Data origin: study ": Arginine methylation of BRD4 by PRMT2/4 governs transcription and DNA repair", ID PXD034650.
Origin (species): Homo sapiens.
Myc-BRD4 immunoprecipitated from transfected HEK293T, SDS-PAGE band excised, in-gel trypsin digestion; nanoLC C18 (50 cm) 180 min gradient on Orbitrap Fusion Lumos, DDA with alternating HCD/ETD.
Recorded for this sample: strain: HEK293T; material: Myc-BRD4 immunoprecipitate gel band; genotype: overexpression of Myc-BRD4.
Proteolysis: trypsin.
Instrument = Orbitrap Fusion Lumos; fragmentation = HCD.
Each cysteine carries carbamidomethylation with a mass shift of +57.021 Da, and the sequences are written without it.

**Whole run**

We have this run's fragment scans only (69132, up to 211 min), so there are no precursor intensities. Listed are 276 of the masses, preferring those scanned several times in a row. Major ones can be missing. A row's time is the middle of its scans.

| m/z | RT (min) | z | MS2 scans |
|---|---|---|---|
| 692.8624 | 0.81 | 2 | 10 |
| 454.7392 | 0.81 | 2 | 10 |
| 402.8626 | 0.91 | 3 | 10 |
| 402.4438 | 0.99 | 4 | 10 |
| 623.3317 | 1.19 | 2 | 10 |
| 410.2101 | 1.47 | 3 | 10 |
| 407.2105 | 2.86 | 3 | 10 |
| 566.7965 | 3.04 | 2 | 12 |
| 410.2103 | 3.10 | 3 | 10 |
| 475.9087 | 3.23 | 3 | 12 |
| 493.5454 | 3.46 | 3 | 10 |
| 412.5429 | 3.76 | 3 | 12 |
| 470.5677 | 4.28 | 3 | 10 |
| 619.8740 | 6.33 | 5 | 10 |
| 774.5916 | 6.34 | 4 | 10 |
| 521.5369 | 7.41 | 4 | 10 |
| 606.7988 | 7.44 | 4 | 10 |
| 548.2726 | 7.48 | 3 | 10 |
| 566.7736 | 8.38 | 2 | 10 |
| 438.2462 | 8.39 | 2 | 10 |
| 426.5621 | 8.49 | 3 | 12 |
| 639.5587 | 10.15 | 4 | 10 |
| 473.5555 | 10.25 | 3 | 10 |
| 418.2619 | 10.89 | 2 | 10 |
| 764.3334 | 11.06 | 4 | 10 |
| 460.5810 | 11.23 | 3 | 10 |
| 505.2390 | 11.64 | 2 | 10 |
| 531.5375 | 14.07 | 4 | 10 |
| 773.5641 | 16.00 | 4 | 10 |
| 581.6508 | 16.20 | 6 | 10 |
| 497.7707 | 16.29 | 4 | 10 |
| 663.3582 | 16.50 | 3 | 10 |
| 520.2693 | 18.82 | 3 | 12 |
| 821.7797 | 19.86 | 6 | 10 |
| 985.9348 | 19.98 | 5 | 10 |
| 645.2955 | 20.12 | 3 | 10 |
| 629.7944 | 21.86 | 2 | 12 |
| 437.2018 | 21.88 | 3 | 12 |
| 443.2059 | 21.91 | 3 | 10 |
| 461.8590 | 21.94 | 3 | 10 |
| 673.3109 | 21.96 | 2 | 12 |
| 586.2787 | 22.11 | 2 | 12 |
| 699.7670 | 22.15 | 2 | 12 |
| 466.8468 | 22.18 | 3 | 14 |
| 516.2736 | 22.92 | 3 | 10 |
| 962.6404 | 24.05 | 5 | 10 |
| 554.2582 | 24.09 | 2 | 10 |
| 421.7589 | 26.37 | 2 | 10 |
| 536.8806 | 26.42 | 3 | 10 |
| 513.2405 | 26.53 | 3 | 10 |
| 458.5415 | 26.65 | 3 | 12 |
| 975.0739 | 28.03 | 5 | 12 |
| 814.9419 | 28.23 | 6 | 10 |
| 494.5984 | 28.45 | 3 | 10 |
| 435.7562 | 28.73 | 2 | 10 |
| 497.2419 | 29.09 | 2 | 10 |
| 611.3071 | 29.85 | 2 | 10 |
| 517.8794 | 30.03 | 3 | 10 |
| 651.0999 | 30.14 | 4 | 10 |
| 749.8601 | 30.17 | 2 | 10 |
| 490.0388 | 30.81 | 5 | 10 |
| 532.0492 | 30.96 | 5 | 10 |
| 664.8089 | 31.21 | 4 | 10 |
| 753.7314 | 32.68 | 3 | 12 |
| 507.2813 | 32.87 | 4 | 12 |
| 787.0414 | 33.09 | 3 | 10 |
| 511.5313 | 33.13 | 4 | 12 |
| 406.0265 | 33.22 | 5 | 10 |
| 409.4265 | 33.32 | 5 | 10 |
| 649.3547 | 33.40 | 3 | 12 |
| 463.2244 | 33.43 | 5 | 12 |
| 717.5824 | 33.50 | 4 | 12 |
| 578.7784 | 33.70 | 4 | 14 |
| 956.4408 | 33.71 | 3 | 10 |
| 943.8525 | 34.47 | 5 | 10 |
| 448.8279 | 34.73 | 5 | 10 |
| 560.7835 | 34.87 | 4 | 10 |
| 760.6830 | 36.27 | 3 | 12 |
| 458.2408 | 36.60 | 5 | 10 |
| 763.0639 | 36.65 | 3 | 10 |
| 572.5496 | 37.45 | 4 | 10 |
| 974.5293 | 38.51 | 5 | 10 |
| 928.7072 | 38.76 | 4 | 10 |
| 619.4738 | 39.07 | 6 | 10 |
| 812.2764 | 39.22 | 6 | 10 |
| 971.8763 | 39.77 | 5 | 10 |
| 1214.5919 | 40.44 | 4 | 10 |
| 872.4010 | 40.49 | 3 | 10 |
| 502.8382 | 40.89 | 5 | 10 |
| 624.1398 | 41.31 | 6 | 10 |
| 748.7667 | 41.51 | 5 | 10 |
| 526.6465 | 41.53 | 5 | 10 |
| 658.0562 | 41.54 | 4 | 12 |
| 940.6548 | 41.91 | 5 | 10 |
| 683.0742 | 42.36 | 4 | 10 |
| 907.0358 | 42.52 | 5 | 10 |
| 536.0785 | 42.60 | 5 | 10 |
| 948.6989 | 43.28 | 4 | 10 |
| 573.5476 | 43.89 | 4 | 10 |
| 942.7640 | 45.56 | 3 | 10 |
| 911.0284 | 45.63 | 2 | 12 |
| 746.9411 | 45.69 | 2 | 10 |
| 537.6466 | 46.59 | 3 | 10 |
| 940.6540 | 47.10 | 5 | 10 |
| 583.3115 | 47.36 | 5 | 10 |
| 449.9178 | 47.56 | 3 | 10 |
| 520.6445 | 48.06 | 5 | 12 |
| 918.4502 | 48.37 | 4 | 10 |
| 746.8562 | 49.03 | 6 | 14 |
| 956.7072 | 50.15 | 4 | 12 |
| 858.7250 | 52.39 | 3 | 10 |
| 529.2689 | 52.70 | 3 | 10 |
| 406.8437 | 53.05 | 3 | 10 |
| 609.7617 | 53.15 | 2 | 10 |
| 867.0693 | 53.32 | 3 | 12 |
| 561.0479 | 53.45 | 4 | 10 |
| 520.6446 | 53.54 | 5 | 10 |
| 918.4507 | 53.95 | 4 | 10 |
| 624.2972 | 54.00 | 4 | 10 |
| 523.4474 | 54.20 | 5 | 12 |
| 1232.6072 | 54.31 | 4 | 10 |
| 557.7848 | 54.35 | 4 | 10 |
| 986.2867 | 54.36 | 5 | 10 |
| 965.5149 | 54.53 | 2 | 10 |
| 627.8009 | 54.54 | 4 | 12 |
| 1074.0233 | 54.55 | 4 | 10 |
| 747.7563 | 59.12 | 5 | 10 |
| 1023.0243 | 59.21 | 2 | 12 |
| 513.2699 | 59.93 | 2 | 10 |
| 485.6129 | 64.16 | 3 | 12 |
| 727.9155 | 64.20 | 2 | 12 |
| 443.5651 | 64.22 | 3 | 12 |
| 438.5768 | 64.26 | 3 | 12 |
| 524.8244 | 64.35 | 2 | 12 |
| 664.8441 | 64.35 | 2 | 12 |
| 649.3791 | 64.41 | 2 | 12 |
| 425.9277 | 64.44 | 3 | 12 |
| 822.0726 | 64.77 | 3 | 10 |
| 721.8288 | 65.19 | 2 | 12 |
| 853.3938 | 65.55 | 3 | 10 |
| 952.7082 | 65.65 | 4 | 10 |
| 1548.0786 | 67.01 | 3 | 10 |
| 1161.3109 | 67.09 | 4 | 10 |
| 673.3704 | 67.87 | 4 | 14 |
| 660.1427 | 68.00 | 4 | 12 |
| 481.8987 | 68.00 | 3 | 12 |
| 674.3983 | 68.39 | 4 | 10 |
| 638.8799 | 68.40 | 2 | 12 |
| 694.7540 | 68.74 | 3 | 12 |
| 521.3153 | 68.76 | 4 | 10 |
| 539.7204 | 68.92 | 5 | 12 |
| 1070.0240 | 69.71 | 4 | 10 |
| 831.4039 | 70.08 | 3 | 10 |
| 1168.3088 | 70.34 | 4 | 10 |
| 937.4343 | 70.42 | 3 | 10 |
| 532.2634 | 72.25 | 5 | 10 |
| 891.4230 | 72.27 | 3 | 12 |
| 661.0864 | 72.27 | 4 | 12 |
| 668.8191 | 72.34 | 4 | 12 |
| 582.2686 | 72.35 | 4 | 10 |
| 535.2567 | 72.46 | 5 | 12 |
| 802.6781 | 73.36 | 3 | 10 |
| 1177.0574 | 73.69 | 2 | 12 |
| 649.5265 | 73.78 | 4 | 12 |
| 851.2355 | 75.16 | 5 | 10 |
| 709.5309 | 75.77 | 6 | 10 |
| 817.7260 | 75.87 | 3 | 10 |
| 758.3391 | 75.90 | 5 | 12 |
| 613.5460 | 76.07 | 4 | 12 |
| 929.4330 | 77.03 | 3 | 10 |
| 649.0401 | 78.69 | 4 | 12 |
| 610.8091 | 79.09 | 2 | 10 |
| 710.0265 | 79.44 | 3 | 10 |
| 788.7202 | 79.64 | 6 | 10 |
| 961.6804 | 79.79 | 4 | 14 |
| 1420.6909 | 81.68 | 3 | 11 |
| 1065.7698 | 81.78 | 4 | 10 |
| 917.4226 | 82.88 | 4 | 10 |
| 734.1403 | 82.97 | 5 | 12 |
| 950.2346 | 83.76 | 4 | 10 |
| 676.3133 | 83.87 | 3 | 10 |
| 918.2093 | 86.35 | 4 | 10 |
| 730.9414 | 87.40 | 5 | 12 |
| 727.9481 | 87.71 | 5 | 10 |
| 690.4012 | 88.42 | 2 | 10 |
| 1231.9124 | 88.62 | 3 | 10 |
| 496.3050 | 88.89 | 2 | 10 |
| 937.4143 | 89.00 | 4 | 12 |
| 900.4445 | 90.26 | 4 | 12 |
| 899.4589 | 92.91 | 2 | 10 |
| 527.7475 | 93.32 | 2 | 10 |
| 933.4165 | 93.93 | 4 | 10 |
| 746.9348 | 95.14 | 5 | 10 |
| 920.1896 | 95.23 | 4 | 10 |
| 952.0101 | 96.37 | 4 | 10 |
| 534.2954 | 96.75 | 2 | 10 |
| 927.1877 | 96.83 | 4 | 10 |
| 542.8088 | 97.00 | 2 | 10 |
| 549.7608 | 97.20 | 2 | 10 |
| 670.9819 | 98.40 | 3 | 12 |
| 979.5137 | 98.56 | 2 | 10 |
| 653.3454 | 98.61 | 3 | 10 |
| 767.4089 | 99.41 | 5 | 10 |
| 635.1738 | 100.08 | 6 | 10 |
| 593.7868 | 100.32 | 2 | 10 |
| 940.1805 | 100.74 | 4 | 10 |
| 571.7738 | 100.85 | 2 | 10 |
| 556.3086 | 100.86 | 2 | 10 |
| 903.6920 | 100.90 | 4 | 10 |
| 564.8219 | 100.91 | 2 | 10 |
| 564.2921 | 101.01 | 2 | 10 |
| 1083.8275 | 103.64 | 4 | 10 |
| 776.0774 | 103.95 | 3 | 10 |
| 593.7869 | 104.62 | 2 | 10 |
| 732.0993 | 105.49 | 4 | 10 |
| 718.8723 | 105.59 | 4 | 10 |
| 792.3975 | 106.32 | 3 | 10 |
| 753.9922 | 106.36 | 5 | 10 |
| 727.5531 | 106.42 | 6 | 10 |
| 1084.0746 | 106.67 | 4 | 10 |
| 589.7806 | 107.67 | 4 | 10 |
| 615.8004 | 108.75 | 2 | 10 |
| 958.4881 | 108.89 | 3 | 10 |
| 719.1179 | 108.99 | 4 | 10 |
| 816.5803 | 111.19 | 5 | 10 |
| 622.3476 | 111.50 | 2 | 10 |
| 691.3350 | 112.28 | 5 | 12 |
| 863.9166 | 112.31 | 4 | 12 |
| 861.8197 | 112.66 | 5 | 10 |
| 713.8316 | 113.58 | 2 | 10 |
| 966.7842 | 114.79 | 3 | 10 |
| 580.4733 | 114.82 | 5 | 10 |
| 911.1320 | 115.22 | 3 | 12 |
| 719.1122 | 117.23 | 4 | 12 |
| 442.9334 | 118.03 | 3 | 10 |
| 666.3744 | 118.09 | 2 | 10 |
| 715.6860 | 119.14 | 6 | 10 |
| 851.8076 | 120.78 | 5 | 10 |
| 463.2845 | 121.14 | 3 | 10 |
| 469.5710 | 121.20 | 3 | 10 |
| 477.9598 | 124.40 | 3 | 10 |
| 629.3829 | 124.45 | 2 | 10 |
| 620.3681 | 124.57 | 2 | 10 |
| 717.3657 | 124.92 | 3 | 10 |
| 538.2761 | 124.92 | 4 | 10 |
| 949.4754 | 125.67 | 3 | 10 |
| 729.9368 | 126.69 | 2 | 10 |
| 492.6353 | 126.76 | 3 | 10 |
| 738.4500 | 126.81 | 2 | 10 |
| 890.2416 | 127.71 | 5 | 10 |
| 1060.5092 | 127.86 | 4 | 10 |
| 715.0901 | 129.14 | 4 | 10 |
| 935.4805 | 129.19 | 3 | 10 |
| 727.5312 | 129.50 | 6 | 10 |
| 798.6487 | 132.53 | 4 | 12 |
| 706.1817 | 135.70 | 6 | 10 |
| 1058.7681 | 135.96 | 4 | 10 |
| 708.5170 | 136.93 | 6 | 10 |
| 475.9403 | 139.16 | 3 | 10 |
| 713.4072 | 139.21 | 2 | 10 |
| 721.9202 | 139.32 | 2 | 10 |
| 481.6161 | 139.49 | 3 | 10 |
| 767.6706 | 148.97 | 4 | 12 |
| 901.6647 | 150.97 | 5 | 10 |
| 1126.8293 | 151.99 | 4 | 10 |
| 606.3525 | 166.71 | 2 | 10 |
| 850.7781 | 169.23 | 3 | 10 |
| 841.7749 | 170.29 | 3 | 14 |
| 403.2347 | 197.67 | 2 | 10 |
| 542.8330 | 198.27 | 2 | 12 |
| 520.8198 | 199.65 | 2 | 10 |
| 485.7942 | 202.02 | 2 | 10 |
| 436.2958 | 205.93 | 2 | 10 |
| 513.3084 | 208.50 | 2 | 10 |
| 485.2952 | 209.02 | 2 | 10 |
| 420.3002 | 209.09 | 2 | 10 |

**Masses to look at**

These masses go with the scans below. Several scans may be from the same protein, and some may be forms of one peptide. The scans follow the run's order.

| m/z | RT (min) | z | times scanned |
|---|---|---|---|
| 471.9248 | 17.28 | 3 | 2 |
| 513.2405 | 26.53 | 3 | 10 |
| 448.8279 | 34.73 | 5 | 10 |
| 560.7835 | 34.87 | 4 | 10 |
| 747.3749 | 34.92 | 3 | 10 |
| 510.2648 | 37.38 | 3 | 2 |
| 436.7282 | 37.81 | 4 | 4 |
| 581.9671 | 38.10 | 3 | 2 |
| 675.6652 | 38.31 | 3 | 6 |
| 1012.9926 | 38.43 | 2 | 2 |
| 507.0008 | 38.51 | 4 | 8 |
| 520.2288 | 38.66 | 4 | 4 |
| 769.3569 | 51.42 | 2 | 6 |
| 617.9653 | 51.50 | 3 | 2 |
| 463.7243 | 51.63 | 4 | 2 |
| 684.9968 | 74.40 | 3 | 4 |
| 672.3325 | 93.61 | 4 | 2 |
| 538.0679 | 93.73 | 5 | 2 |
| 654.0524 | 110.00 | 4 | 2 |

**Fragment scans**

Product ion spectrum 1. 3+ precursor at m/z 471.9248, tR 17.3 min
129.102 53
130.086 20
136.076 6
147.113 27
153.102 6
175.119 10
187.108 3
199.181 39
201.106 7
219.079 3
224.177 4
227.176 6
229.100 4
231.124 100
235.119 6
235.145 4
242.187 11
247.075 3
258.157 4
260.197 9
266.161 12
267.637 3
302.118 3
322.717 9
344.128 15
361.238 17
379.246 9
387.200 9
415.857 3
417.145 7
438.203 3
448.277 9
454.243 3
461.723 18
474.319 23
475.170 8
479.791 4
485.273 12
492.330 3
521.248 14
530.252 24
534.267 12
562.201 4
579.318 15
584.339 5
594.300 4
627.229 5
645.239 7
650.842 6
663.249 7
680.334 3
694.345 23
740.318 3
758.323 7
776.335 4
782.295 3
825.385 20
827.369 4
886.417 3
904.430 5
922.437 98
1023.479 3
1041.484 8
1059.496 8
Interpreted peaks: 147.113 y1 +K; 260.197 y2 +I; 448.277 y4 +ST; 579.318 y5 +M; 694.345 y6 +D; 825.385 y7 +M; 922.437 y8 +P; 461.723 y8++; 1059.496 y9 +H; 530.252 y9++; 594.300 y10++ +K; 650.842 y11++ +I; 227.176 b2 +II; 492.330 b4 +KH; 129.102 y1-H2O; 130.086 y1-NH3; 242.187 y2-H2O; 904.430 y8-H2O; 1041.484 y9-H2O; 521.248 y9-H2O++; 474.319 b4-H2O; 199.181 a2; 201.106 internal PM-CO; 219.079 internal MS; 229.100 internal PM; 235.119 internal HP; 247.075 internal MD; 266.161 internal KH; 344.128 internal PMD; 379.246 internal IKH; 475.170 internal PMDM; 562.201 internal PMDMS; 663.249 internal PMDMST
Assignment: IIKHPMDMSTIK
Conf.: 0.99
From: Bromodomain-containing protein 4 (BRD4, O60885)

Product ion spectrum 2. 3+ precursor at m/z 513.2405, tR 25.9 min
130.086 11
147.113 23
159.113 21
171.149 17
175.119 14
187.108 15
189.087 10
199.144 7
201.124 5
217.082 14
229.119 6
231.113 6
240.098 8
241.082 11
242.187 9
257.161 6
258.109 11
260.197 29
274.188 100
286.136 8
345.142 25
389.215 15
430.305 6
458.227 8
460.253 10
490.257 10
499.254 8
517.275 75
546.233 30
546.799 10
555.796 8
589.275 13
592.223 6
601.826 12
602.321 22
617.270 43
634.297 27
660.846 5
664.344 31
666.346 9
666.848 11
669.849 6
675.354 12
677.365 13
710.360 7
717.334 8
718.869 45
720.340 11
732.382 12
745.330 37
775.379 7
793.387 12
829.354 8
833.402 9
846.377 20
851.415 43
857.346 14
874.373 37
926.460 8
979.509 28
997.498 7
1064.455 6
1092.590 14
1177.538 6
Interpreted peaks: 175.119 y1 +R; 274.188 y2 +V; 389.215 y3 +D; 460.253 y4 +A; 517.275 y5 +G; 664.344 y6 +F; 793.387 y7 +E; 546.233 b4; 617.270 b5 +A; 745.330 b6 +Q; 874.373 b7 +E; 257.161 y2-NH3; 775.379 y7-H2O; 857.346 b7-NH3; 589.275 a5; 717.334 a6; 846.377 a7; 240.098 internal QE-H2O; 258.109 internal QE
Assignment: EYRD(-18.01)AQEFGADVR
Conf.: 0.60
Not ruled out: E(-18.01)YRDAQEFGADVR [0.25]; other [0.15]
From: Bromodomain-containing protein 4 (BRD4, O60885)

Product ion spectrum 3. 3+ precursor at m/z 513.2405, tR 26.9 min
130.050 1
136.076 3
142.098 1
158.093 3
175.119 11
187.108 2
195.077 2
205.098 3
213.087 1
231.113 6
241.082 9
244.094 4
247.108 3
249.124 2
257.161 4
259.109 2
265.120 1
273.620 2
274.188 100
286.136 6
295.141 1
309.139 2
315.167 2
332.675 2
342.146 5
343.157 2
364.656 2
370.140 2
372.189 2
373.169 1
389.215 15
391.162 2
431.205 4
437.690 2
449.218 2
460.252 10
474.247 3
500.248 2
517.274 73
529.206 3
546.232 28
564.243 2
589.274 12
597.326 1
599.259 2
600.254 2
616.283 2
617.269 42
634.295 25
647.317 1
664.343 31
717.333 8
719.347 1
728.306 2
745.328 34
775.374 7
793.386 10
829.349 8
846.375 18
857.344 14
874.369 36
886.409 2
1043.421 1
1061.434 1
Interpreted peaks: 175.119 y1 +R; 274.188 y2 +V; 389.215 y3 +D; 460.252 y4 +A; 517.274 y5 +G; 664.343 y6 +F; 332.675 y6++; 793.386 y7 +E; 449.218 b3 +EYR; 546.232 b4 +D(-18.01); 273.620 b4++; 617.269 b5 +A; 309.139 b5++; 745.328 b6 +Q; 373.169 b6++; 874.369 b7 +E; 437.690 b7++; 158.093 y1-NH3; 257.161 y2-NH3; 372.189 y3-NH3; 500.248 y5-NH3; 647.317 y6-NH3; 775.374 y7-H2O; 431.205 b3-H2O; 529.206 b4-NH3; 599.259 b5-H2O; 728.306 b6-NH3; 364.656 b6-NH3++; 857.344 b7-NH3; 1061.434 b9-NH3; 265.120 a2; 589.274 a5; 717.333 a6; 846.375 a7; 205.098 internal FG; 244.094 internal GAD; 391.162 internal FGAD; 136.076 Y immonium
Assignment: EYRD(-18.01)AQEFGADVR
Conf.: 0.80
Not ruled out: E(-18.01)YRDAQEFGADVR [0.05]
From: Bromodomain-containing protein 4 (BRD4, O60885)

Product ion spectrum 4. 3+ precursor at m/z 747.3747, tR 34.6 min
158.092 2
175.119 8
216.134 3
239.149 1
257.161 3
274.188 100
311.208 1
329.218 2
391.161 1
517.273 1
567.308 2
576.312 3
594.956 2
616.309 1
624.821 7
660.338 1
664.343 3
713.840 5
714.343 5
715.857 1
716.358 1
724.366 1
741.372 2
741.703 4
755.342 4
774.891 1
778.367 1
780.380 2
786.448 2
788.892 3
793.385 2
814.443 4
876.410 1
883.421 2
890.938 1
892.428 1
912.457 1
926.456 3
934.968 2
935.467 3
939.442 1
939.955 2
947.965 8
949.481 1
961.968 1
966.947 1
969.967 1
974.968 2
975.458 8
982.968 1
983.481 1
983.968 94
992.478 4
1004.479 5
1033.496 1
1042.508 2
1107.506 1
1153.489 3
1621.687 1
Interpreted peaks: 175.119 y1 +R; 274.188 y2 +V; 517.273 y5 +GAD; 664.343 y6 +F; 793.385 y7 +E; 992.478 y9 +AQ; 1107.506 y10 +D; 713.840 y12++ +YR; 778.367 y13++ +E; 216.134 b2 +SK; 329.218 b3 +L; 814.443 b7; 567.308 b9++ +YR; 624.821 b10++ +D; 660.338 b11++ +A; 724.366 b12++ +Q; 788.892 b13++ +E; 890.938 b15++ +FG; 926.456 b16++ +A; 983.968 b17++ +D; 1033.496 b18++ +V; 158.092 y1-NH3; 257.161 y2-NH3; 975.458 y9-NH3; 883.421 y15-NH3++; 1004.479 y17-NH3++; 311.208 b3-H2O; 616.309 b10-NH3++; 715.857 b12-NH3++; 780.380 b13-NH3++; 974.968 b17-H2O++; 786.448 a7; 741.372 p-H2O+++; 741.703 p-NH3+++; 391.161 internal FGAD; 714.343 y12++ iso1; 716.358 b12-NH3++ iso1
Assignment: SKLEAREYRDAQEFGADVR
Conf.: 0.99
From: Bromodomain-containing protein 4 (BRD4, O60885)

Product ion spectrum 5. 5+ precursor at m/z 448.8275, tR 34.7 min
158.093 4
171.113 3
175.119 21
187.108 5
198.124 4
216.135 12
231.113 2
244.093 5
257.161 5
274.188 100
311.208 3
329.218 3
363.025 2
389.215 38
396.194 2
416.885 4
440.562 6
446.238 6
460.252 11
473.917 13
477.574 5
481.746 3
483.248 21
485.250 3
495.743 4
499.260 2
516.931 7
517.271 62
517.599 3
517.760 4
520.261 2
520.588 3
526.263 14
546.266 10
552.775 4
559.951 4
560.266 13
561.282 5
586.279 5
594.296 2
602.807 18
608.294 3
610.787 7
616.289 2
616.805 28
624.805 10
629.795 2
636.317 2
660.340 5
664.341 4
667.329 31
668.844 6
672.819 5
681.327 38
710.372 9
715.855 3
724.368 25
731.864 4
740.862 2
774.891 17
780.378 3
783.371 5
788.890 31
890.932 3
Same neutral mass as scan 4, at another charge and at about the same time. Recurring here: scan 4's b11++, b12++, b13++, b15++, y1, y2, y5 and y6.
Interpreted peaks: 175.119 y1 +R; 274.188 y2 +V; 389.215 y3 +D; 460.252 y4 +A; 517.271 y5 +G; 664.341 y6 +F; 216.135 b2 +SK; 329.218 b3 +L; 416.885 b10+++; 660.340 b11++ +A; 440.562 b11+++; 724.368 b12++ +Q; 483.248 b12+++; 788.890 b13++ +E; 526.263 b13+++; 890.932 b15++ +FG; 594.296 b15+++; 158.093 y1-NH3; 257.161 y2-NH3; 499.260 y5-H2O; 198.124 b2-H2O; 311.208 b3-H2O; 715.855 b12-NH3++; 780.378 b13-NH3++; 244.093 internal GAD
Assignment: SKLEAREYRDAQEFGADVR
Conf.: 0.99
From: Bromodomain-containing protein 4 (BRD4, O60885)

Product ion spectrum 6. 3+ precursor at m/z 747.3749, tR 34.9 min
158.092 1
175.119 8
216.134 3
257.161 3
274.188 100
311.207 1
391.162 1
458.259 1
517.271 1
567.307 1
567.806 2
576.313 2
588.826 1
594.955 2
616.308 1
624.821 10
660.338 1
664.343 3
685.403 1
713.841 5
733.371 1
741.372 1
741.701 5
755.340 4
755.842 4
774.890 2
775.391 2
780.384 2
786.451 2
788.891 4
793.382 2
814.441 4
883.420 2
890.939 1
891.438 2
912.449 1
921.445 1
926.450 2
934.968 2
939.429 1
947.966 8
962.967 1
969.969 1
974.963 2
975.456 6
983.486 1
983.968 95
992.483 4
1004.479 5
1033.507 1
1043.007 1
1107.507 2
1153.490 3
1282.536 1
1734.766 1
The same precursor as scan 4 and at about the same time. Recurring here: that scan's y1, y2, y5, y6, y7, y9, y10 and y12++.
Interpreted peaks: 175.119 y1 +R; 274.188 y2 +V; 517.271 y5 +GAD; 664.343 y6 +F; 793.382 y7 +E; 921.445 y8 +Q; 992.483 y9 +A; 1107.507 y10 +D; 713.841 y12++ +YR; 216.134 b2 +SK; 458.259 b4 +LE; 685.403 b6 +AR; 814.441 b7 +E; 567.307 b9++ +YR; 624.821 b10++ +D; 660.338 b11++ +A; 788.891 b13++ +QE; 890.939 b15++ +FG; 926.450 b16++ +A; 983.968 b17++ +D; 1033.507 b18++ +V; 158.092 y1-NH3; 257.161 y2-NH3; 975.456 y9-NH3; 883.420 y15-NH3++; 1004.479 y17-NH3++; 311.207 b3-H2O; 616.308 b10-NH3++; 780.384 b13-NH3++; 974.963 b17-H2O++; 786.451 a7; 741.372 p-H2O+++; 741.701 p-NH3+++; 391.162 internal FGAD; 891.438 b15++ iso1
Assignment: SKLEAREYRDAQEFGADVR
Conf.: 0.99
From: Bromodomain-containing protein 4 (BRD4, O60885)

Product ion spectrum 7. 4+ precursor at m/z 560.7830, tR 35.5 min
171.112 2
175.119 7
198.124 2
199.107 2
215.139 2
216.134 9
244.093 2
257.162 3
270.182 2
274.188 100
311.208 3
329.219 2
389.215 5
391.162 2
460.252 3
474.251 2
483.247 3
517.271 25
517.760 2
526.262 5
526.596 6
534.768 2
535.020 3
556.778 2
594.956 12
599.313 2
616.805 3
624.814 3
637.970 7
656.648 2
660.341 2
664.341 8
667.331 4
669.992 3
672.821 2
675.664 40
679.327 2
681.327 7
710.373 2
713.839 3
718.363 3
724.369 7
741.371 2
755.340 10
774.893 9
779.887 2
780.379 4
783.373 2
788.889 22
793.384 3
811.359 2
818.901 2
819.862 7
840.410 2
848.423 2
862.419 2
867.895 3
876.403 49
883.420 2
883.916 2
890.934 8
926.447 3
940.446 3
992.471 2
Same neutral mass as scan 6, at another charge. The peaks in common include that scan's b16++, y1, y2, y5, y6, y7, y9 and y12++.
Interpreted peaks: 175.119 y1 +R; 274.188 y2 +V; 389.215 y3 +D; 460.252 y4 +A; 517.271 y5 +G; 664.341 y6 +F; 793.384 y7 +E; 992.471 y9 +AQ; 713.839 y12++ +YRD; 594.956 y15+++ +ARE; 637.970 y16+++ +E; 675.664 y17+++ +L; 718.363 y18+++ +K; 216.134 b2 +SK; 329.219 b3 +L; 624.814 b10++; 660.341 b11++ +A; 724.369 b12++ +Q; 483.247 b12+++; 788.889 b13++ +E; 526.262 b13+++; 862.419 b14++ +F; 890.934 b15++ +G; 926.447 b16++ +A; 257.162 y2-NH3; 883.420 y15-NH3++; 198.124 b2-H2O; 199.107 b2-NH3; 311.208 b3-H2O; 779.887 b13-H2O++; 780.379 b13-NH3++; 244.093 internal GAD; 391.162 internal FGAD; 526.596 b13+++ iso1; 883.916 y15-NH3++ iso1
Assignment: SKLEAREYRDAQEFGADVR
Conf.: 0.99
From: Bromodomain-containing protein 4 (BRD4, O60885)

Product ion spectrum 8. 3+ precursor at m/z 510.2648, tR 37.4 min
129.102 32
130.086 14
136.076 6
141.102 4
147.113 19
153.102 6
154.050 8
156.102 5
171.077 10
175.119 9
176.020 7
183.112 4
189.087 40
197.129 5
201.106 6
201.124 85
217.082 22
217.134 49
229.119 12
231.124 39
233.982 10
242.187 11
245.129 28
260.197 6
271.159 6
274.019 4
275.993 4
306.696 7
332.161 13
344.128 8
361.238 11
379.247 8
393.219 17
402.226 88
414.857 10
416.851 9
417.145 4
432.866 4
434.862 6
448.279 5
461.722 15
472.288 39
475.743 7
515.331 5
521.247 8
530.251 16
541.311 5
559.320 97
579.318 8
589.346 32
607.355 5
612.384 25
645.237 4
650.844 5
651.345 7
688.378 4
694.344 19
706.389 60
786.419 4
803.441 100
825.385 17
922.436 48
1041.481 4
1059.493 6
Against scan 1, this peptide measures about 115.02 Da heavier. The peaks in common include scan 1's y5, y6, y7, y8, y8++, y9, y9++ and y11++. Shifted by that mass: scan 1's b4 to 607.355 (b5 here).
Interpreted peaks: 147.113 y1 +K; 260.197 y2 +I; 448.279 y4 +ST; 579.318 y5 +M; 694.344 y6 +D; 825.385 y7 +M; 922.436 y8 +P; 461.722 y8++; 1059.493 y9 +H; 530.251 y9++; 650.844 y11++ +IK; 229.119 b2 +DI; 607.355 b5 +IKH; 475.743 b8++ +PMD; 129.102 y1-H2O; 130.086 y1-NH3; 242.187 y2-H2O; 1041.481 y9-H2O; 521.247 y9-H2O++; 589.346 b5-H2O; 201.124 a2; 344.128 internal PMD; 379.247 internal IKH; 651.345 y11++ iso1
Assignment: DIIKHPMDMSTIK
Conf.: 0.90
From: Bromodomain-containing protein 4 (BRD4, O60885)

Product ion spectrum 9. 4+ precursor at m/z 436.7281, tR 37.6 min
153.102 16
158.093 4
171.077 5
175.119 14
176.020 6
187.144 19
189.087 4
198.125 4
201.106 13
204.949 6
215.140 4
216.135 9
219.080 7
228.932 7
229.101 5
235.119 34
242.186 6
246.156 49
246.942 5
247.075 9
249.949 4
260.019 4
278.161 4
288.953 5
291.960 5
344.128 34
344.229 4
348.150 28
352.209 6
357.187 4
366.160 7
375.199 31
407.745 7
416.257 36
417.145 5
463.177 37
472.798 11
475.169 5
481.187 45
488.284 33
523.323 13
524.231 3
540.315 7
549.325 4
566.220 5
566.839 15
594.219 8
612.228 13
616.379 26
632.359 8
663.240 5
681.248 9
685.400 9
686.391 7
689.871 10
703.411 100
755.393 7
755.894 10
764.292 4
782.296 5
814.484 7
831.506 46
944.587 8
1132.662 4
Interpreted peaks: 175.119 y1 +R; 246.156 y2 +A; 375.199 y3 +E; 488.284 y4 +L; 616.379 y5 +K; 703.411 y6 +S; 352.209 y6++; 831.506 y7 +K; 416.257 y7++; 944.587 y8 +I; 472.798 y8++; 523.323 y9++ +T; 1132.662 y10 +S; 566.839 y10++; 632.359 y11++ +M; 689.871 y12++ +D; 755.393 y13++ +M; 235.119 b2 +HP; 366.160 b3 +M; 481.187 b4 +D; 612.228 b5 +M; 158.093 y1-NH3; 357.187 y3-H2O; 685.400 y6-H2O; 814.484 y7-NH3; 407.745 y7-NH3++; 348.150 b3-H2O; 463.177 b4-H2O; 594.219 b5-H2O; 681.248 b6-H2O; 782.296 b7-H2O; 171.077 internal ST-H2O; 187.144 internal TI-CO; 189.087 internal ST; 198.125 internal KS-H2O; 201.106 internal PM-CO; 215.140 internal TI; 216.135 internal KS; 219.080 internal MS; 229.101 internal PM; 242.186 internal IK; 247.075 internal MD; 344.128 internal PMD; 344.229 internal KSK; 475.169 internal PMDM; 755.894 y13++ iso1
Assignment: HPMDMSTIKSKLEAR
Conf.: 0.99
From: Bromodomain-containing protein 4 (BRD4, O60885)

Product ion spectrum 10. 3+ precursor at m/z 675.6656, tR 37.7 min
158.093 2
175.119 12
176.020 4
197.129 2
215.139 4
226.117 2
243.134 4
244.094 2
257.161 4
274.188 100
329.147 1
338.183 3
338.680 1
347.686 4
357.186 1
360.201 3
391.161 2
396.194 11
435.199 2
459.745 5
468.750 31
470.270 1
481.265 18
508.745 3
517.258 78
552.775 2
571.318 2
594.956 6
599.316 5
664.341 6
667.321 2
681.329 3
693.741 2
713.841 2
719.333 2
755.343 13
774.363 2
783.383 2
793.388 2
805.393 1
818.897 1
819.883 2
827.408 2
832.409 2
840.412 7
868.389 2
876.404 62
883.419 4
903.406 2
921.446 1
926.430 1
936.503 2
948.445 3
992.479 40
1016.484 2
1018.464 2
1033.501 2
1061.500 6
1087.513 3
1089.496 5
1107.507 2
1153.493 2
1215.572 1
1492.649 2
Relative to scan 5, this peptide measures about 215.13 Da lighter. Recurring here: that scan's y1, y2 and y6. Shifted by that mass, divided by the ion's charge: that scan's b11++ to 552.775 (b9++ here), b13++ to 681.329 (b11++ here), b15++ to 783.383 (b13++ here).
Interpreted peaks: 175.119 y1 +R; 274.188 y2 +V; 664.341 y6; 793.388 y7 +E; 921.446 y8 +Q; 992.479 y9 +A; 1107.507 y10 +D; 713.841 y12++ +YR; 594.956 y15+++ +ARE; 243.134 b2 +LE; 470.270 b4 +AR; 599.316 b5 +E; 459.745 b7++ +YR; 1033.501 b8 +D; 517.258 b8++; 552.775 b9++ +A; 681.329 b11++ +QE; 783.383 b13++ +FG; 818.897 b14++ +A; 876.404 b15++ +D; 158.093 y1-NH3; 257.161 y2-NH3; 1089.496 y10-H2O; 883.419 y15-NH3++; 1016.484 b8-NH3; 508.745 b8-NH3++; 1087.513 b9-NH3; 1215.572 b10-NH3; 774.363 b13-H2O++; 215.139 a2; 571.318 a5; 244.094 internal GAD; 329.147 internal AQE; 357.186 internal EAR; 391.161 internal FGAD; 435.199 internal YRD
Assignment: LEAREYRDAQEFGADVR
Conf.: 0.99
From: Bromodomain-containing protein 4 (BRD4, O60885)

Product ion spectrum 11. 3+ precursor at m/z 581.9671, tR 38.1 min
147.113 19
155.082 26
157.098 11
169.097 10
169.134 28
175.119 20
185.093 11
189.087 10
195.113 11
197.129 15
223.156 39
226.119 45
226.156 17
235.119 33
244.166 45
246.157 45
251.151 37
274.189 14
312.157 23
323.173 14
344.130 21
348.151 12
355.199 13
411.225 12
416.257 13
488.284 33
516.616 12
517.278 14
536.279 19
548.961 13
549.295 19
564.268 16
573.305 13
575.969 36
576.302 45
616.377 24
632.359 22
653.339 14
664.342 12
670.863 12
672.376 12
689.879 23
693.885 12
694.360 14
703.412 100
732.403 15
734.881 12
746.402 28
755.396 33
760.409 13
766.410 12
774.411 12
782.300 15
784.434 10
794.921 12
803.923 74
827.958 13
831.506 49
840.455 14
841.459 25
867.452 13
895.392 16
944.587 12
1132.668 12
The same neutral mass as scan 9, in a different charge state and at about the same time. Shared peaks include that scan's y6, y7, y7++, y8, y10, y11++, y12++ and y13++.
Interpreted peaks: 175.119 y1 +R; 246.157 y2 +A; 488.284 y4 +LE; 616.377 y5 +K; 703.412 y6 +S; 831.506 y7 +K; 416.257 y7++; 944.587 y8 +I; 1132.668 y10 +ST; 632.359 y11++ +M; 689.879 y12++ +D; 755.396 y13++ +M; 803.923 y14++ +P; 536.279 y14+++; 235.119 b2 +HP; 794.921 y14-H2O++; 348.151 b3-H2O; 782.300 b7-H2O; 575.969 p-H2O+++; 189.087 internal ST; 344.130 internal PMD; 576.302 p-H2O+++ iso1
Assignment: HPMDMSTIKSKLEAR
Conf.: 0.99
From: Bromodomain-containing protein 4 (BRD4, O60885)

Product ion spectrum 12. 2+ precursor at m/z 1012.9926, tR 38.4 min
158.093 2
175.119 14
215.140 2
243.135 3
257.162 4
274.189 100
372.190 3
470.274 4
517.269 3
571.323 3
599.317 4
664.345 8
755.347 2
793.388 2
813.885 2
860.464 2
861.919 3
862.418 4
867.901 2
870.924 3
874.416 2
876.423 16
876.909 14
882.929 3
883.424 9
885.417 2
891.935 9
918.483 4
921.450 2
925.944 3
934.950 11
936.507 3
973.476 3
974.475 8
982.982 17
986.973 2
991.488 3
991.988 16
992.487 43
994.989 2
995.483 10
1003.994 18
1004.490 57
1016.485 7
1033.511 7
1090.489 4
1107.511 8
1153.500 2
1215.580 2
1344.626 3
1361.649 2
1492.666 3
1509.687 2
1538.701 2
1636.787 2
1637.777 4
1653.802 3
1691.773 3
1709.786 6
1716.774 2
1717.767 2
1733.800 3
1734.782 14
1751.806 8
The same neutral mass as scan 10, at another charge. Shared peaks include scan 10's b8, y1, y2, y6, y7, y8, y9 and y10.
Interpreted peaks: 175.119 y1 +R; 274.189 y2 +V; 664.345 y6; 793.388 y7 +E; 921.450 y8 +Q; 992.487 y9 +A; 1107.511 y10 +D; 891.935 y15++; 243.135 b2 +LE; 470.274 b4 +AR; 599.317 b5 +E; 918.483 b7 +YR; 1033.511 b8 +D; 1361.649 b11 +AQE; 1636.787 b14 +FGA; 1751.806 b15 +D; 925.944 b16++ +V; 158.093 y1-NH3; 257.162 y2-NH3; 372.190 y3-NH3; 974.475 y9-H2O; 1090.489 y10-NH3; 1538.701 y13-NH3; 882.929 y15-H2O++; 883.424 y15-NH3++; 1016.485 b8-NH3; 1215.580 b10-NH3; 1344.626 b11-NH3; 1733.800 b15-H2O; 1734.782 b15-NH3; 867.901 b15-NH3++; 215.140 a2; 571.323 a5; 1003.994 p-H2O++; 1004.490 p-NH3++; 1637.777 b14 iso1
Assignment: LEAREYRDAQEFGADVR
Conf.: 0.99
From: Bromodomain-containing protein 4 (BRD4, O60885)

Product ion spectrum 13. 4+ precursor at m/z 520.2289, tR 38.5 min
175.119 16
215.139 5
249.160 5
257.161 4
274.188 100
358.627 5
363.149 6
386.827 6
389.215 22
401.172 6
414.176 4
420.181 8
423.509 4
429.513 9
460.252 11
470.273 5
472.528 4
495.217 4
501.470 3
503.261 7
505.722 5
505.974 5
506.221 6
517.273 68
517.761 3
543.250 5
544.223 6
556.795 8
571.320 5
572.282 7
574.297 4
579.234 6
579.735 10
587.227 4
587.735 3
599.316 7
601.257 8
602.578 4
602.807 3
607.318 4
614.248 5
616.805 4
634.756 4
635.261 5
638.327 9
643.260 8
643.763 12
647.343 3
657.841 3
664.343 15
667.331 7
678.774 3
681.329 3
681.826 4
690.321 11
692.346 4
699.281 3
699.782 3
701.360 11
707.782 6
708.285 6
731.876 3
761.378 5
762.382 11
Against scan 10, the neutral mass is about 52.91 Da heavier. Shared peaks include that scan's b4, b5, y1, y2 and y6. Moved by the same mass, divided by the ion's charge: that scan's b9++ to 579.234, b11++ to 707.782.
Interpreted peaks: 175.119 y1 +R; 274.188 y2 +V; 389.215 y3 +D; 460.252 y4 +A; 517.273 y5 +G; 664.343 y6 +F; 470.273 b4; 599.316 b5 +E; 762.382 b6 +Y; 579.234 b9++ +RD(+52.91)A; 643.260 b10++ +Q; 707.782 b11++ +E; 635.261 b16+++; 257.161 y2-NH3; 215.139 a2; 571.320 a5; 643.763 b10++ iso1; 708.285 b11++ iso1
Assignment: LEAREYRDAQEFGADVR plus an iron(III) ion in place of three protons (+52.911 Da), site not determined
Conf.: 0.90
From: Bromodomain-containing protein 4 (BRD4, O60885)

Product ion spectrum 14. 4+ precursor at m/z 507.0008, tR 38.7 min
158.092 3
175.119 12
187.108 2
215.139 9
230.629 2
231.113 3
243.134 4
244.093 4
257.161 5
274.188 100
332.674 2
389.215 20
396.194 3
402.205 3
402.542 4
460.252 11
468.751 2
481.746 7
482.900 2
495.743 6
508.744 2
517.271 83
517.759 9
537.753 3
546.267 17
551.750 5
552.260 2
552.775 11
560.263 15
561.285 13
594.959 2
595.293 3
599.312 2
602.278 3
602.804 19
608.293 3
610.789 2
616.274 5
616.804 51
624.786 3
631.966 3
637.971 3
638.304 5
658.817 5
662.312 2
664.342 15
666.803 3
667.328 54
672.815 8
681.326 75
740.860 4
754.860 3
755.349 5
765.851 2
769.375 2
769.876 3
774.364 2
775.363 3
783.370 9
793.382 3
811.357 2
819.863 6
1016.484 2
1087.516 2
The same neutral mass as scan 10, at another charge. Recurring here: scan 10's b9++, b11++, b13++, y1, y2, y6, y7 and y15+++.
Interpreted peaks: 175.119 y1 +R; 274.188 y2 +V; 389.215 y3 +D; 460.252 y4 +A; 230.629 y4++; 517.271 y5 +G; 664.342 y6 +F; 332.674 y6++; 793.382 y7 +E; 594.959 y15+++; 637.971 y16+++ +E; 243.134 b2 +LE; 599.312 b5 +ARE; 552.775 b9++; 616.804 b10++ +Q; 681.326 b11++ +E; 754.860 b12++ +F; 783.370 b13++ +G; 546.267 b14+++ +A; 158.092 y1-NH3; 257.161 y2-NH3; 1016.484 b8-NH3; 508.744 b8-NH3++; 1087.516 b9-NH3; 608.293 b10-NH3++; 672.815 b11-NH3++; 774.364 b13-H2O++; 215.139 a2; 244.093 internal GAD; 595.293 y15+++ iso1; 638.304 y16+++ iso1
Assignment: LEAREYRDAQEFGADVR
Conf.: 0.99
From: Bromodomain-containing protein 4 (BRD4, O60885)

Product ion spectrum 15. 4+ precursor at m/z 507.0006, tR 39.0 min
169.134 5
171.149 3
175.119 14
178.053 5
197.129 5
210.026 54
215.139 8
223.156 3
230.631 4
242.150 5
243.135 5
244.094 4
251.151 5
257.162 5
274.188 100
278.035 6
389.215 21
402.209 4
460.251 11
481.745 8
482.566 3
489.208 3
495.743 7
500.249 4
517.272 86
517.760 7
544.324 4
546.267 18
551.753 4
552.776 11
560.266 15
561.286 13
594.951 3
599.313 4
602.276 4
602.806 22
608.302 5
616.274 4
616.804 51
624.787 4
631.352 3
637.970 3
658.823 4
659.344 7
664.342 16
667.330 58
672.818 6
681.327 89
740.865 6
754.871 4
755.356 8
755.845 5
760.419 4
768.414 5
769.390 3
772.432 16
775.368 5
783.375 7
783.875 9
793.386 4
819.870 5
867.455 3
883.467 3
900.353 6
Same precursor as scan 14 and at about the same time. Shared peaks include that scan's y3, y4, y4++, y5, y6, y7, y15+++ and y16+++.
Interpreted peaks: 175.119 y1 +R; 274.188 y2 +V; 389.215 y3 +D; 460.251 y4 +A; 230.631 y4++; 517.272 y5 +G; 664.342 y6 +F; 793.386 y7 +E; 594.951 y15+++; 637.970 y16+++ +E; 243.135 b2 +LE; 599.313 b5 +ARE; 552.776 b9++; 616.804 b10++ +Q; 681.327 b11++ +E; 754.871 b12++ +F; 783.375 b13++ +G; 546.267 b14+++ +A; 257.162 y2-NH3; 500.249 y5-NH3; 775.368 y7-H2O; 608.302 b10-NH3++; 672.818 b11-NH3++; 215.139 a2; 244.094 internal GAD; 783.875 b13++ iso1
Assignment: LEAREYRDAQEFGADVR
Conf.: 0.99
From: Bromodomain-containing protein 4 (BRD4, O60885)

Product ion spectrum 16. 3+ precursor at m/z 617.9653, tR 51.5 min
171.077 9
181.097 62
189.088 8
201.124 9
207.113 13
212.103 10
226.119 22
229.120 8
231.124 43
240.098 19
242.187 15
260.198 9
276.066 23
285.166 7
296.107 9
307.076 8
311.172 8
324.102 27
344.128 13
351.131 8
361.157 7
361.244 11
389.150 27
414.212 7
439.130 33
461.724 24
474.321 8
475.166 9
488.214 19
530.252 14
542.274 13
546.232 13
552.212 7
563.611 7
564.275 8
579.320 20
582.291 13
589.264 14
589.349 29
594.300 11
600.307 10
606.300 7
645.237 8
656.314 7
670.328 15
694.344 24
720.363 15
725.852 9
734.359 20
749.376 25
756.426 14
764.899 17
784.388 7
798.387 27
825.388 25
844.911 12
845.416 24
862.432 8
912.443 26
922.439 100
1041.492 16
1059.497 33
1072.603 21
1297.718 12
Against scan 8, this peptide measures about 323.10 Da heavier. The peaks in common include scan 8's y2, y5, y6, y7, y8, y8++, y9 and y9++. Shifted by that mass: scan 8's b2 to 552.212 (b4 here).
Interpreted peaks: 260.198 y2 +IK; 361.244 y3 +T; 579.320 y5 +MS; 694.344 y6 +D; 825.388 y7 +M; 922.439 y8 +P; 461.724 y8++; 1059.497 y9 +H; 530.252 y9++; 594.300 y10++ +K; 764.899 y13++ +DII; 844.911 y14++ +C; 563.611 y14+++; 324.102 b2 +YC; 439.130 b3 +D; 552.212 b4 +I; 242.187 y2-H2O; 1041.492 y9-H2O; 912.443 b7-H2O; 296.107 a2; 344.128 internal PMD; 389.150 internal CDI; 475.166 internal PMDM; 845.416 y14++ iso1
Assignment: YCDIIKHPMDMSTIK
Conf.: 0.99
From: Bromodomain-containing protein 4 (BRD4, O60885)

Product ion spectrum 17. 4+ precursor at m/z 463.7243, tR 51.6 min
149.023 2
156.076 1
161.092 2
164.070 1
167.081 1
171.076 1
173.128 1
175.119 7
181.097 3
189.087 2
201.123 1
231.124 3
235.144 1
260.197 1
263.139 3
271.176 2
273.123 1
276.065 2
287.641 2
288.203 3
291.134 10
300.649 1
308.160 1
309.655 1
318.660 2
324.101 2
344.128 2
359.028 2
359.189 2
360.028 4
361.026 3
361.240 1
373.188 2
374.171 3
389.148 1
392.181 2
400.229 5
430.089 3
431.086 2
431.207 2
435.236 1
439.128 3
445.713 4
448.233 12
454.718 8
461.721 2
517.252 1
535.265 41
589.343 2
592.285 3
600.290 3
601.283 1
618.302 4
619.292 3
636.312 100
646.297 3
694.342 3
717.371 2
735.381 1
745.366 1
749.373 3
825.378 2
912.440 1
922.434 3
Same neutral mass as scan 16, in a different charge state and at about the same time. Recurring here: that scan's b2, b3, y2, y3, y6, y7, y8 and y8++.
Interpreted peaks: 260.197 y2 +IK; 361.240 y3 +T; 694.342 y6 +DMS; 825.378 y7 +M; 922.434 y8 +P; 461.721 y8++; 324.101 b2 +YC; 439.128 b3 +D; 912.440 b7-H2O
Assignment: YCDIIKHPMDMSTIK
Conf.: 0.80
Not ruled out: other [0.20]
From: Bromodomain-containing protein 4 (BRD4, O60885), if the peptide is right

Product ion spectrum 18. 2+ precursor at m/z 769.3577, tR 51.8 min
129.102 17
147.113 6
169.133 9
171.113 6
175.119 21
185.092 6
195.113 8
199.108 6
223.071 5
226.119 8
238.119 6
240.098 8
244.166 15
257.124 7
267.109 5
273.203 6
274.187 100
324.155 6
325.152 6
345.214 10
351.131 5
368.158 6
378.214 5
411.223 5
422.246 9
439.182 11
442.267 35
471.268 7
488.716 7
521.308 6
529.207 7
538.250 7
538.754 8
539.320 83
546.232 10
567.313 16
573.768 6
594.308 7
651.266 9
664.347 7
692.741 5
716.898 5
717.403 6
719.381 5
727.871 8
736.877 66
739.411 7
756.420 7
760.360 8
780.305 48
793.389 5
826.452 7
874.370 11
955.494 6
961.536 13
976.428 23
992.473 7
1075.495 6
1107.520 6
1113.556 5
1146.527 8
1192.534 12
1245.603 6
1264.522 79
Compared with scan 12, this peptide measures about 487.27 Da lighter. Recurring here: that scan's y1, y2, y6, y7, y9 and y10. Moved by the same mass: that scan's b8 to 546.232 (b4 here), b11 to 874.370 (b7 here), b15 to 1264.522 (b11 here).
Interpreted peaks: 175.119 y1 +R; 274.187 y2 +V; 664.347 y6; 793.389 y7 +E; 992.473 y9 +AQ; 1107.520 y10 +D; 546.232 b4; 874.370 b7 +AQE; 1264.522 b11; 1245.603 y11-H2O; 529.207 b4-NH3; 760.360 p-H2O++
Assignment: E(-18.01)YRDAQEFGADVR
Conf.: 0.60
Not ruled out: EYRD(-18.01)AQEFGADVR [0.20]; other [0.20]
From: Bromodomain-containing protein 4 (BRD4, O60885)

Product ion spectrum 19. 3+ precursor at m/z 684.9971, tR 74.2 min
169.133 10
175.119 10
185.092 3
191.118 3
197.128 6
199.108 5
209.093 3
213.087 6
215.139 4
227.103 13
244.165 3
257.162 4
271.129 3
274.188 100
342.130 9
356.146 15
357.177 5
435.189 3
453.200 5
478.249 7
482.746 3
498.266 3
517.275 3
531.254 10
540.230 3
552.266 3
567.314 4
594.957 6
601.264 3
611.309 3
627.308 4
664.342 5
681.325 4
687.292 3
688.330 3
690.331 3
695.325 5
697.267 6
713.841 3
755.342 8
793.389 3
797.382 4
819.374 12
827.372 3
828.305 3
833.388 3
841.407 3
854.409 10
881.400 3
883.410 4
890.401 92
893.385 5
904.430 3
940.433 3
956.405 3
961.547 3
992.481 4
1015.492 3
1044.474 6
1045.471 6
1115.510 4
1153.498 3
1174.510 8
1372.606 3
Against scan 10, the neutral mass is about 27.99 Da heavier. Shared peaks include scan 10's y1, y2, y6, y7, y9, y12++ and y15+++. Shifted by that mass, divided by the ion's charge: that scan's b2 to 271.129, b4 to 498.266, b5 to 627.308, b8++ to 531.254, b11++ to 695.325.
Interpreted peaks: 175.119 y1 +R; 274.188 y2 +V; 517.275 y5 +GAD; 664.342 y6 +F; 793.389 y7 +E; 992.481 y9 +AQ; 713.841 y12++ +YRD; 594.957 y15+++ +ARE; 271.129 b2 +(+27.99)-LE; 498.266 b4 +AR; 627.308 b5 +E; 531.254 b8++ +YRD; 695.325 b11++ +AQE; 890.401 b15++; 257.162 y2-NH3; 883.410 y15-NH3++; 1044.474 b8-NH3; 1115.510 b9-NH3; 1372.606 b11-NH3; 881.400 b15-H2O++; 1045.471 b8-NH3 iso1
Assignment: (+27.99)-LEAREYRDAQEFGADVR
Conf.: 0.85
Not ruled out: other [0.15]
From: Bromodomain-containing protein 4 (BRD4, O60885)

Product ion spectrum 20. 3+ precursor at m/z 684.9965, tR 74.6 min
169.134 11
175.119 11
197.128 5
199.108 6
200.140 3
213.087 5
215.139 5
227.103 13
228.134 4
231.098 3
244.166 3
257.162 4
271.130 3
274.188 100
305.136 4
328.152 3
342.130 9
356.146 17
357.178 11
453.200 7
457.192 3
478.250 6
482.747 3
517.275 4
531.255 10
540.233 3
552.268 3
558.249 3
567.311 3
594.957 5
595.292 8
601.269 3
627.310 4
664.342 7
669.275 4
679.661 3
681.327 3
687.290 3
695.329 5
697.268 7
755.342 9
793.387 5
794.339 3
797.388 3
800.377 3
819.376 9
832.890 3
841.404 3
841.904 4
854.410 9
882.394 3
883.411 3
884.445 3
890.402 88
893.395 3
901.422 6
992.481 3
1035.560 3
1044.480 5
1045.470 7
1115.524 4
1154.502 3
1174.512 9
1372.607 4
Same precursor as scan 19 and at about the same time. Recurring here: scan 19's b15++, y1, y2, y5, y6, y7, y9 and y15+++.
Interpreted peaks: 175.119 y1 +R; 274.188 y2 +V; 517.275 y5 +GAD; 664.342 y6 +F; 793.387 y7 +E; 992.481 y9 +AQ; 594.957 y15+++; 271.130 b2 +(+27.99)-LE; 627.310 b5 +ARE; 531.255 b8++ +YRD; 695.329 b11++ +AQE; 832.890 b14++ +FGA; 890.402 b15++ +D; 257.162 y2-NH3; 883.411 y15-NH3++; 1044.480 b8-NH3; 1115.524 b9-NH3; 1372.607 b11-NH3; 595.292 y15+++ iso1
Assignment: (+27.99)-LEAREYRDAQEFGADVR
Conf.: 0.85
Not ruled out: other [0.15]
From: Bromodomain-containing protein 4 (BRD4, O60885)

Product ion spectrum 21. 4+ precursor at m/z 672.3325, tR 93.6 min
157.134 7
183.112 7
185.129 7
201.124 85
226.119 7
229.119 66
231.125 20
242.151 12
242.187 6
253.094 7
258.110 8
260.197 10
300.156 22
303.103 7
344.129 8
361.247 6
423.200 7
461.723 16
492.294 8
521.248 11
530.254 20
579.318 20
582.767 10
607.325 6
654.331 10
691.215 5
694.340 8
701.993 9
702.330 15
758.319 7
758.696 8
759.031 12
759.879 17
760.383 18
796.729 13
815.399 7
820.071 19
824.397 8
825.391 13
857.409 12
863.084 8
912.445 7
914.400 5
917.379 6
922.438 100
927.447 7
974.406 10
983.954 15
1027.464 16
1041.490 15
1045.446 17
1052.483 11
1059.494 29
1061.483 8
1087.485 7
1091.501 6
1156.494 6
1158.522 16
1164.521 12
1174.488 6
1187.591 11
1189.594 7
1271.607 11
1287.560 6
Relative to scan 16, the neutral mass is about 834.43 Da heavier. Shared peaks include that scan's y3, y5, y6, y7, y8, y8++, y9 and y9++. Moved by the same mass: that scan's b2 to 1158.522 (b10 here).
Interpreted peaks: 260.197 y2 +IK; 361.247 y3 +T; 579.318 y5 +MS; 694.340 y6 +D; 825.391 y7 +M; 922.438 y8 +P; 461.723 y8++; 1059.494 y9 +H; 530.254 y9++; 1187.591 y10 +K; 983.954 y16++; 1052.483 y17++ +H; 701.993 y17+++; 758.696 y19+++ +GL; 820.071 y21+++ +AL; 863.084 y22+++ +E; 229.119 b2 +VE; 300.156 b3 +A; 1158.522 b10; 242.187 y2-H2O; 1041.490 y9-H2O; 521.248 y9-H2O++; 201.124 a2; 157.134 internal AL-CO; 185.129 internal AL; 242.151 internal ALG; 253.094 internal HD; 344.129 internal PMD; 423.200 internal GLHD; 702.330 y17+++ iso1; 759.031 y19+++ iso1
Assignment: VEALGLHDYCDIIKHPMDMSTIK
Conf.: 0.99
From: Bromodomain-containing protein 4 (BRD4, O60885)

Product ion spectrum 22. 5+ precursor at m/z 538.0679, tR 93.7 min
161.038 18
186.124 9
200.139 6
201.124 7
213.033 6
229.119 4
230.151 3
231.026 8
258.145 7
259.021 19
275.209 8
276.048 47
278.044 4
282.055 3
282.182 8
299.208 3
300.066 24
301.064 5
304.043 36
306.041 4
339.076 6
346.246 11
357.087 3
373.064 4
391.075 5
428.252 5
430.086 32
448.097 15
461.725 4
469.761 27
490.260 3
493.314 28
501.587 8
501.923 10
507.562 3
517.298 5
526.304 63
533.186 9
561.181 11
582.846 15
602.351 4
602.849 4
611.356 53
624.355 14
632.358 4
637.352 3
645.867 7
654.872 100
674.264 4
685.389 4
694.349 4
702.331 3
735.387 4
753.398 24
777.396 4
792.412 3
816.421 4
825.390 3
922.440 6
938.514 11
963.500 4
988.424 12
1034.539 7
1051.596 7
Same neutral mass as scan 21, in a different charge state and at about the same time. Shared peaks include scan 21's b2, y6, y7, y8 and y8++.
Interpreted peaks: 694.349 y6; 825.390 y7 +M; 922.440 y8 +P; 461.725 y8++; 229.119 b2 +VE; 201.124 a2
Assignment: VEALGLHDYCDIIKHPMDMSTIK
Conf.: 0.60
Not ruled out: other [0.40]
From: Bromodomain-containing protein 4 (BRD4, O60885), if the peptide is right

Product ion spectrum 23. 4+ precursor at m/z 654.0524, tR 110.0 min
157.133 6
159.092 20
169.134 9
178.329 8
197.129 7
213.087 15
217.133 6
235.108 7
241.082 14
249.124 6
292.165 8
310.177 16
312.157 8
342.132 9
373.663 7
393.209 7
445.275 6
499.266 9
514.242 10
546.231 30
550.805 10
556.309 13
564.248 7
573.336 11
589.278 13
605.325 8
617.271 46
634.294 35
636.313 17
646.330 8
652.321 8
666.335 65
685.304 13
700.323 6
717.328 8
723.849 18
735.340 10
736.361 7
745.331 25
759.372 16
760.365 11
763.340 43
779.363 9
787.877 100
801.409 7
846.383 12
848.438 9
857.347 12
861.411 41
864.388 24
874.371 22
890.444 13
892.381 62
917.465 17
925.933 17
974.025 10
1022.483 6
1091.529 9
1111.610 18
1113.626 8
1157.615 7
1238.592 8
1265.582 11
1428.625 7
Interpreted peaks: 310.177 y2 +YK; 666.335 y10++; 723.849 y11++ +D; 759.372 y12++ +A; 787.877 y13++ +G; 861.411 y14++ +F; 925.933 y15++ +E; 564.248 b4; 763.340 b6 +AQ; 892.381 b7 +E; 292.165 y2-H2O; 779.363 y13-NH3++; 546.231 b4-H2O; 617.271 b5-H2O; 745.331 b6-H2O; 373.663 b6-NH3++; 874.371 b7-H2O; 735.340 a6; 864.388 a7; 235.108 internal FS
Assignment: EYRDAQEFGADVR(+14.02)LMFSNCYK
Conf.: 0.90
From: Bromodomain-containing protein 4 (BRD4, O60885)

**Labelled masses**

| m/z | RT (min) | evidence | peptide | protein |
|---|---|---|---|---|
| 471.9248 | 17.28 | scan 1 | IIKHPMDMSTIK | BRD4 |
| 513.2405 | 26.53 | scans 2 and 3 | EYRD(-18.01)AQEFGADVR (site uncertain) | BRD4 |
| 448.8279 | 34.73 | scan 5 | SKLEAREYRDAQEFGADVR | BRD4 |
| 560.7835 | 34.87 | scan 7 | SKLEAREYRDAQEFGADVR | BRD4 |
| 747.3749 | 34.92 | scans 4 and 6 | SKLEAREYRDAQEFGADVR | BRD4 |
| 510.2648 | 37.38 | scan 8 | DIIKHPMDMSTIK | BRD4 |
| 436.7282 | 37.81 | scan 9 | HPMDMSTIKSKLEAR | BRD4 |
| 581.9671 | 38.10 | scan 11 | HPMDMSTIKSKLEAR | BRD4 |
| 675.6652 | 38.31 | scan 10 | LEAREYRDAQEFGADVR | BRD4 |
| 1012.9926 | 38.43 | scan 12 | LEAREYRDAQEFGADVR | BRD4 |
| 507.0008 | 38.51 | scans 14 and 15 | LEAREYRDAQEFGADVR | BRD4 |
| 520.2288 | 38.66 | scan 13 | LEAREYRDAQEFGADVR with an iron(III) ion in place of three protons (+52.911 Da) (unlocalised) | BRD4 |
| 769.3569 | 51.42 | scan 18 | E(-18.01)YRDAQEFGADVR (site uncertain) | BRD4 |
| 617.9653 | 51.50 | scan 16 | YCDIIKHPMDMSTIK | BRD4 |
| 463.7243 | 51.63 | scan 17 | YCDIIKHPMDMSTIK (uncertain) | BRD4, if the peptide is right |
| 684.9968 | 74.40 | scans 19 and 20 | (+27.99)-LEAREYRDAQEFGADVR | BRD4 |
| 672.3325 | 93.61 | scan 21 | VEALGLHDYCDIIKHPMDMSTIK | BRD4 |
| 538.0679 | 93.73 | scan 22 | VEALGLHDYCDIIKHPMDMSTIK (uncertain) | BRD4, if the peptide is right |
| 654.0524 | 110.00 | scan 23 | EYRDAQEFGADVR(+14.02)LMFSNCYK | BRD4 |

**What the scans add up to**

- Scans 1, 2, 3, 4, 5, 6, 7, 8, 9, 10, 11, 12, 13, 14, 15, 16, 18, 19, 20, 21 and 23: 9 peptides of Bromodomain-containing protein 4 (BRD4, O60885). These scans cover residues 382-431 of its 1362 residues. Scans 17 and 22 may belong here too.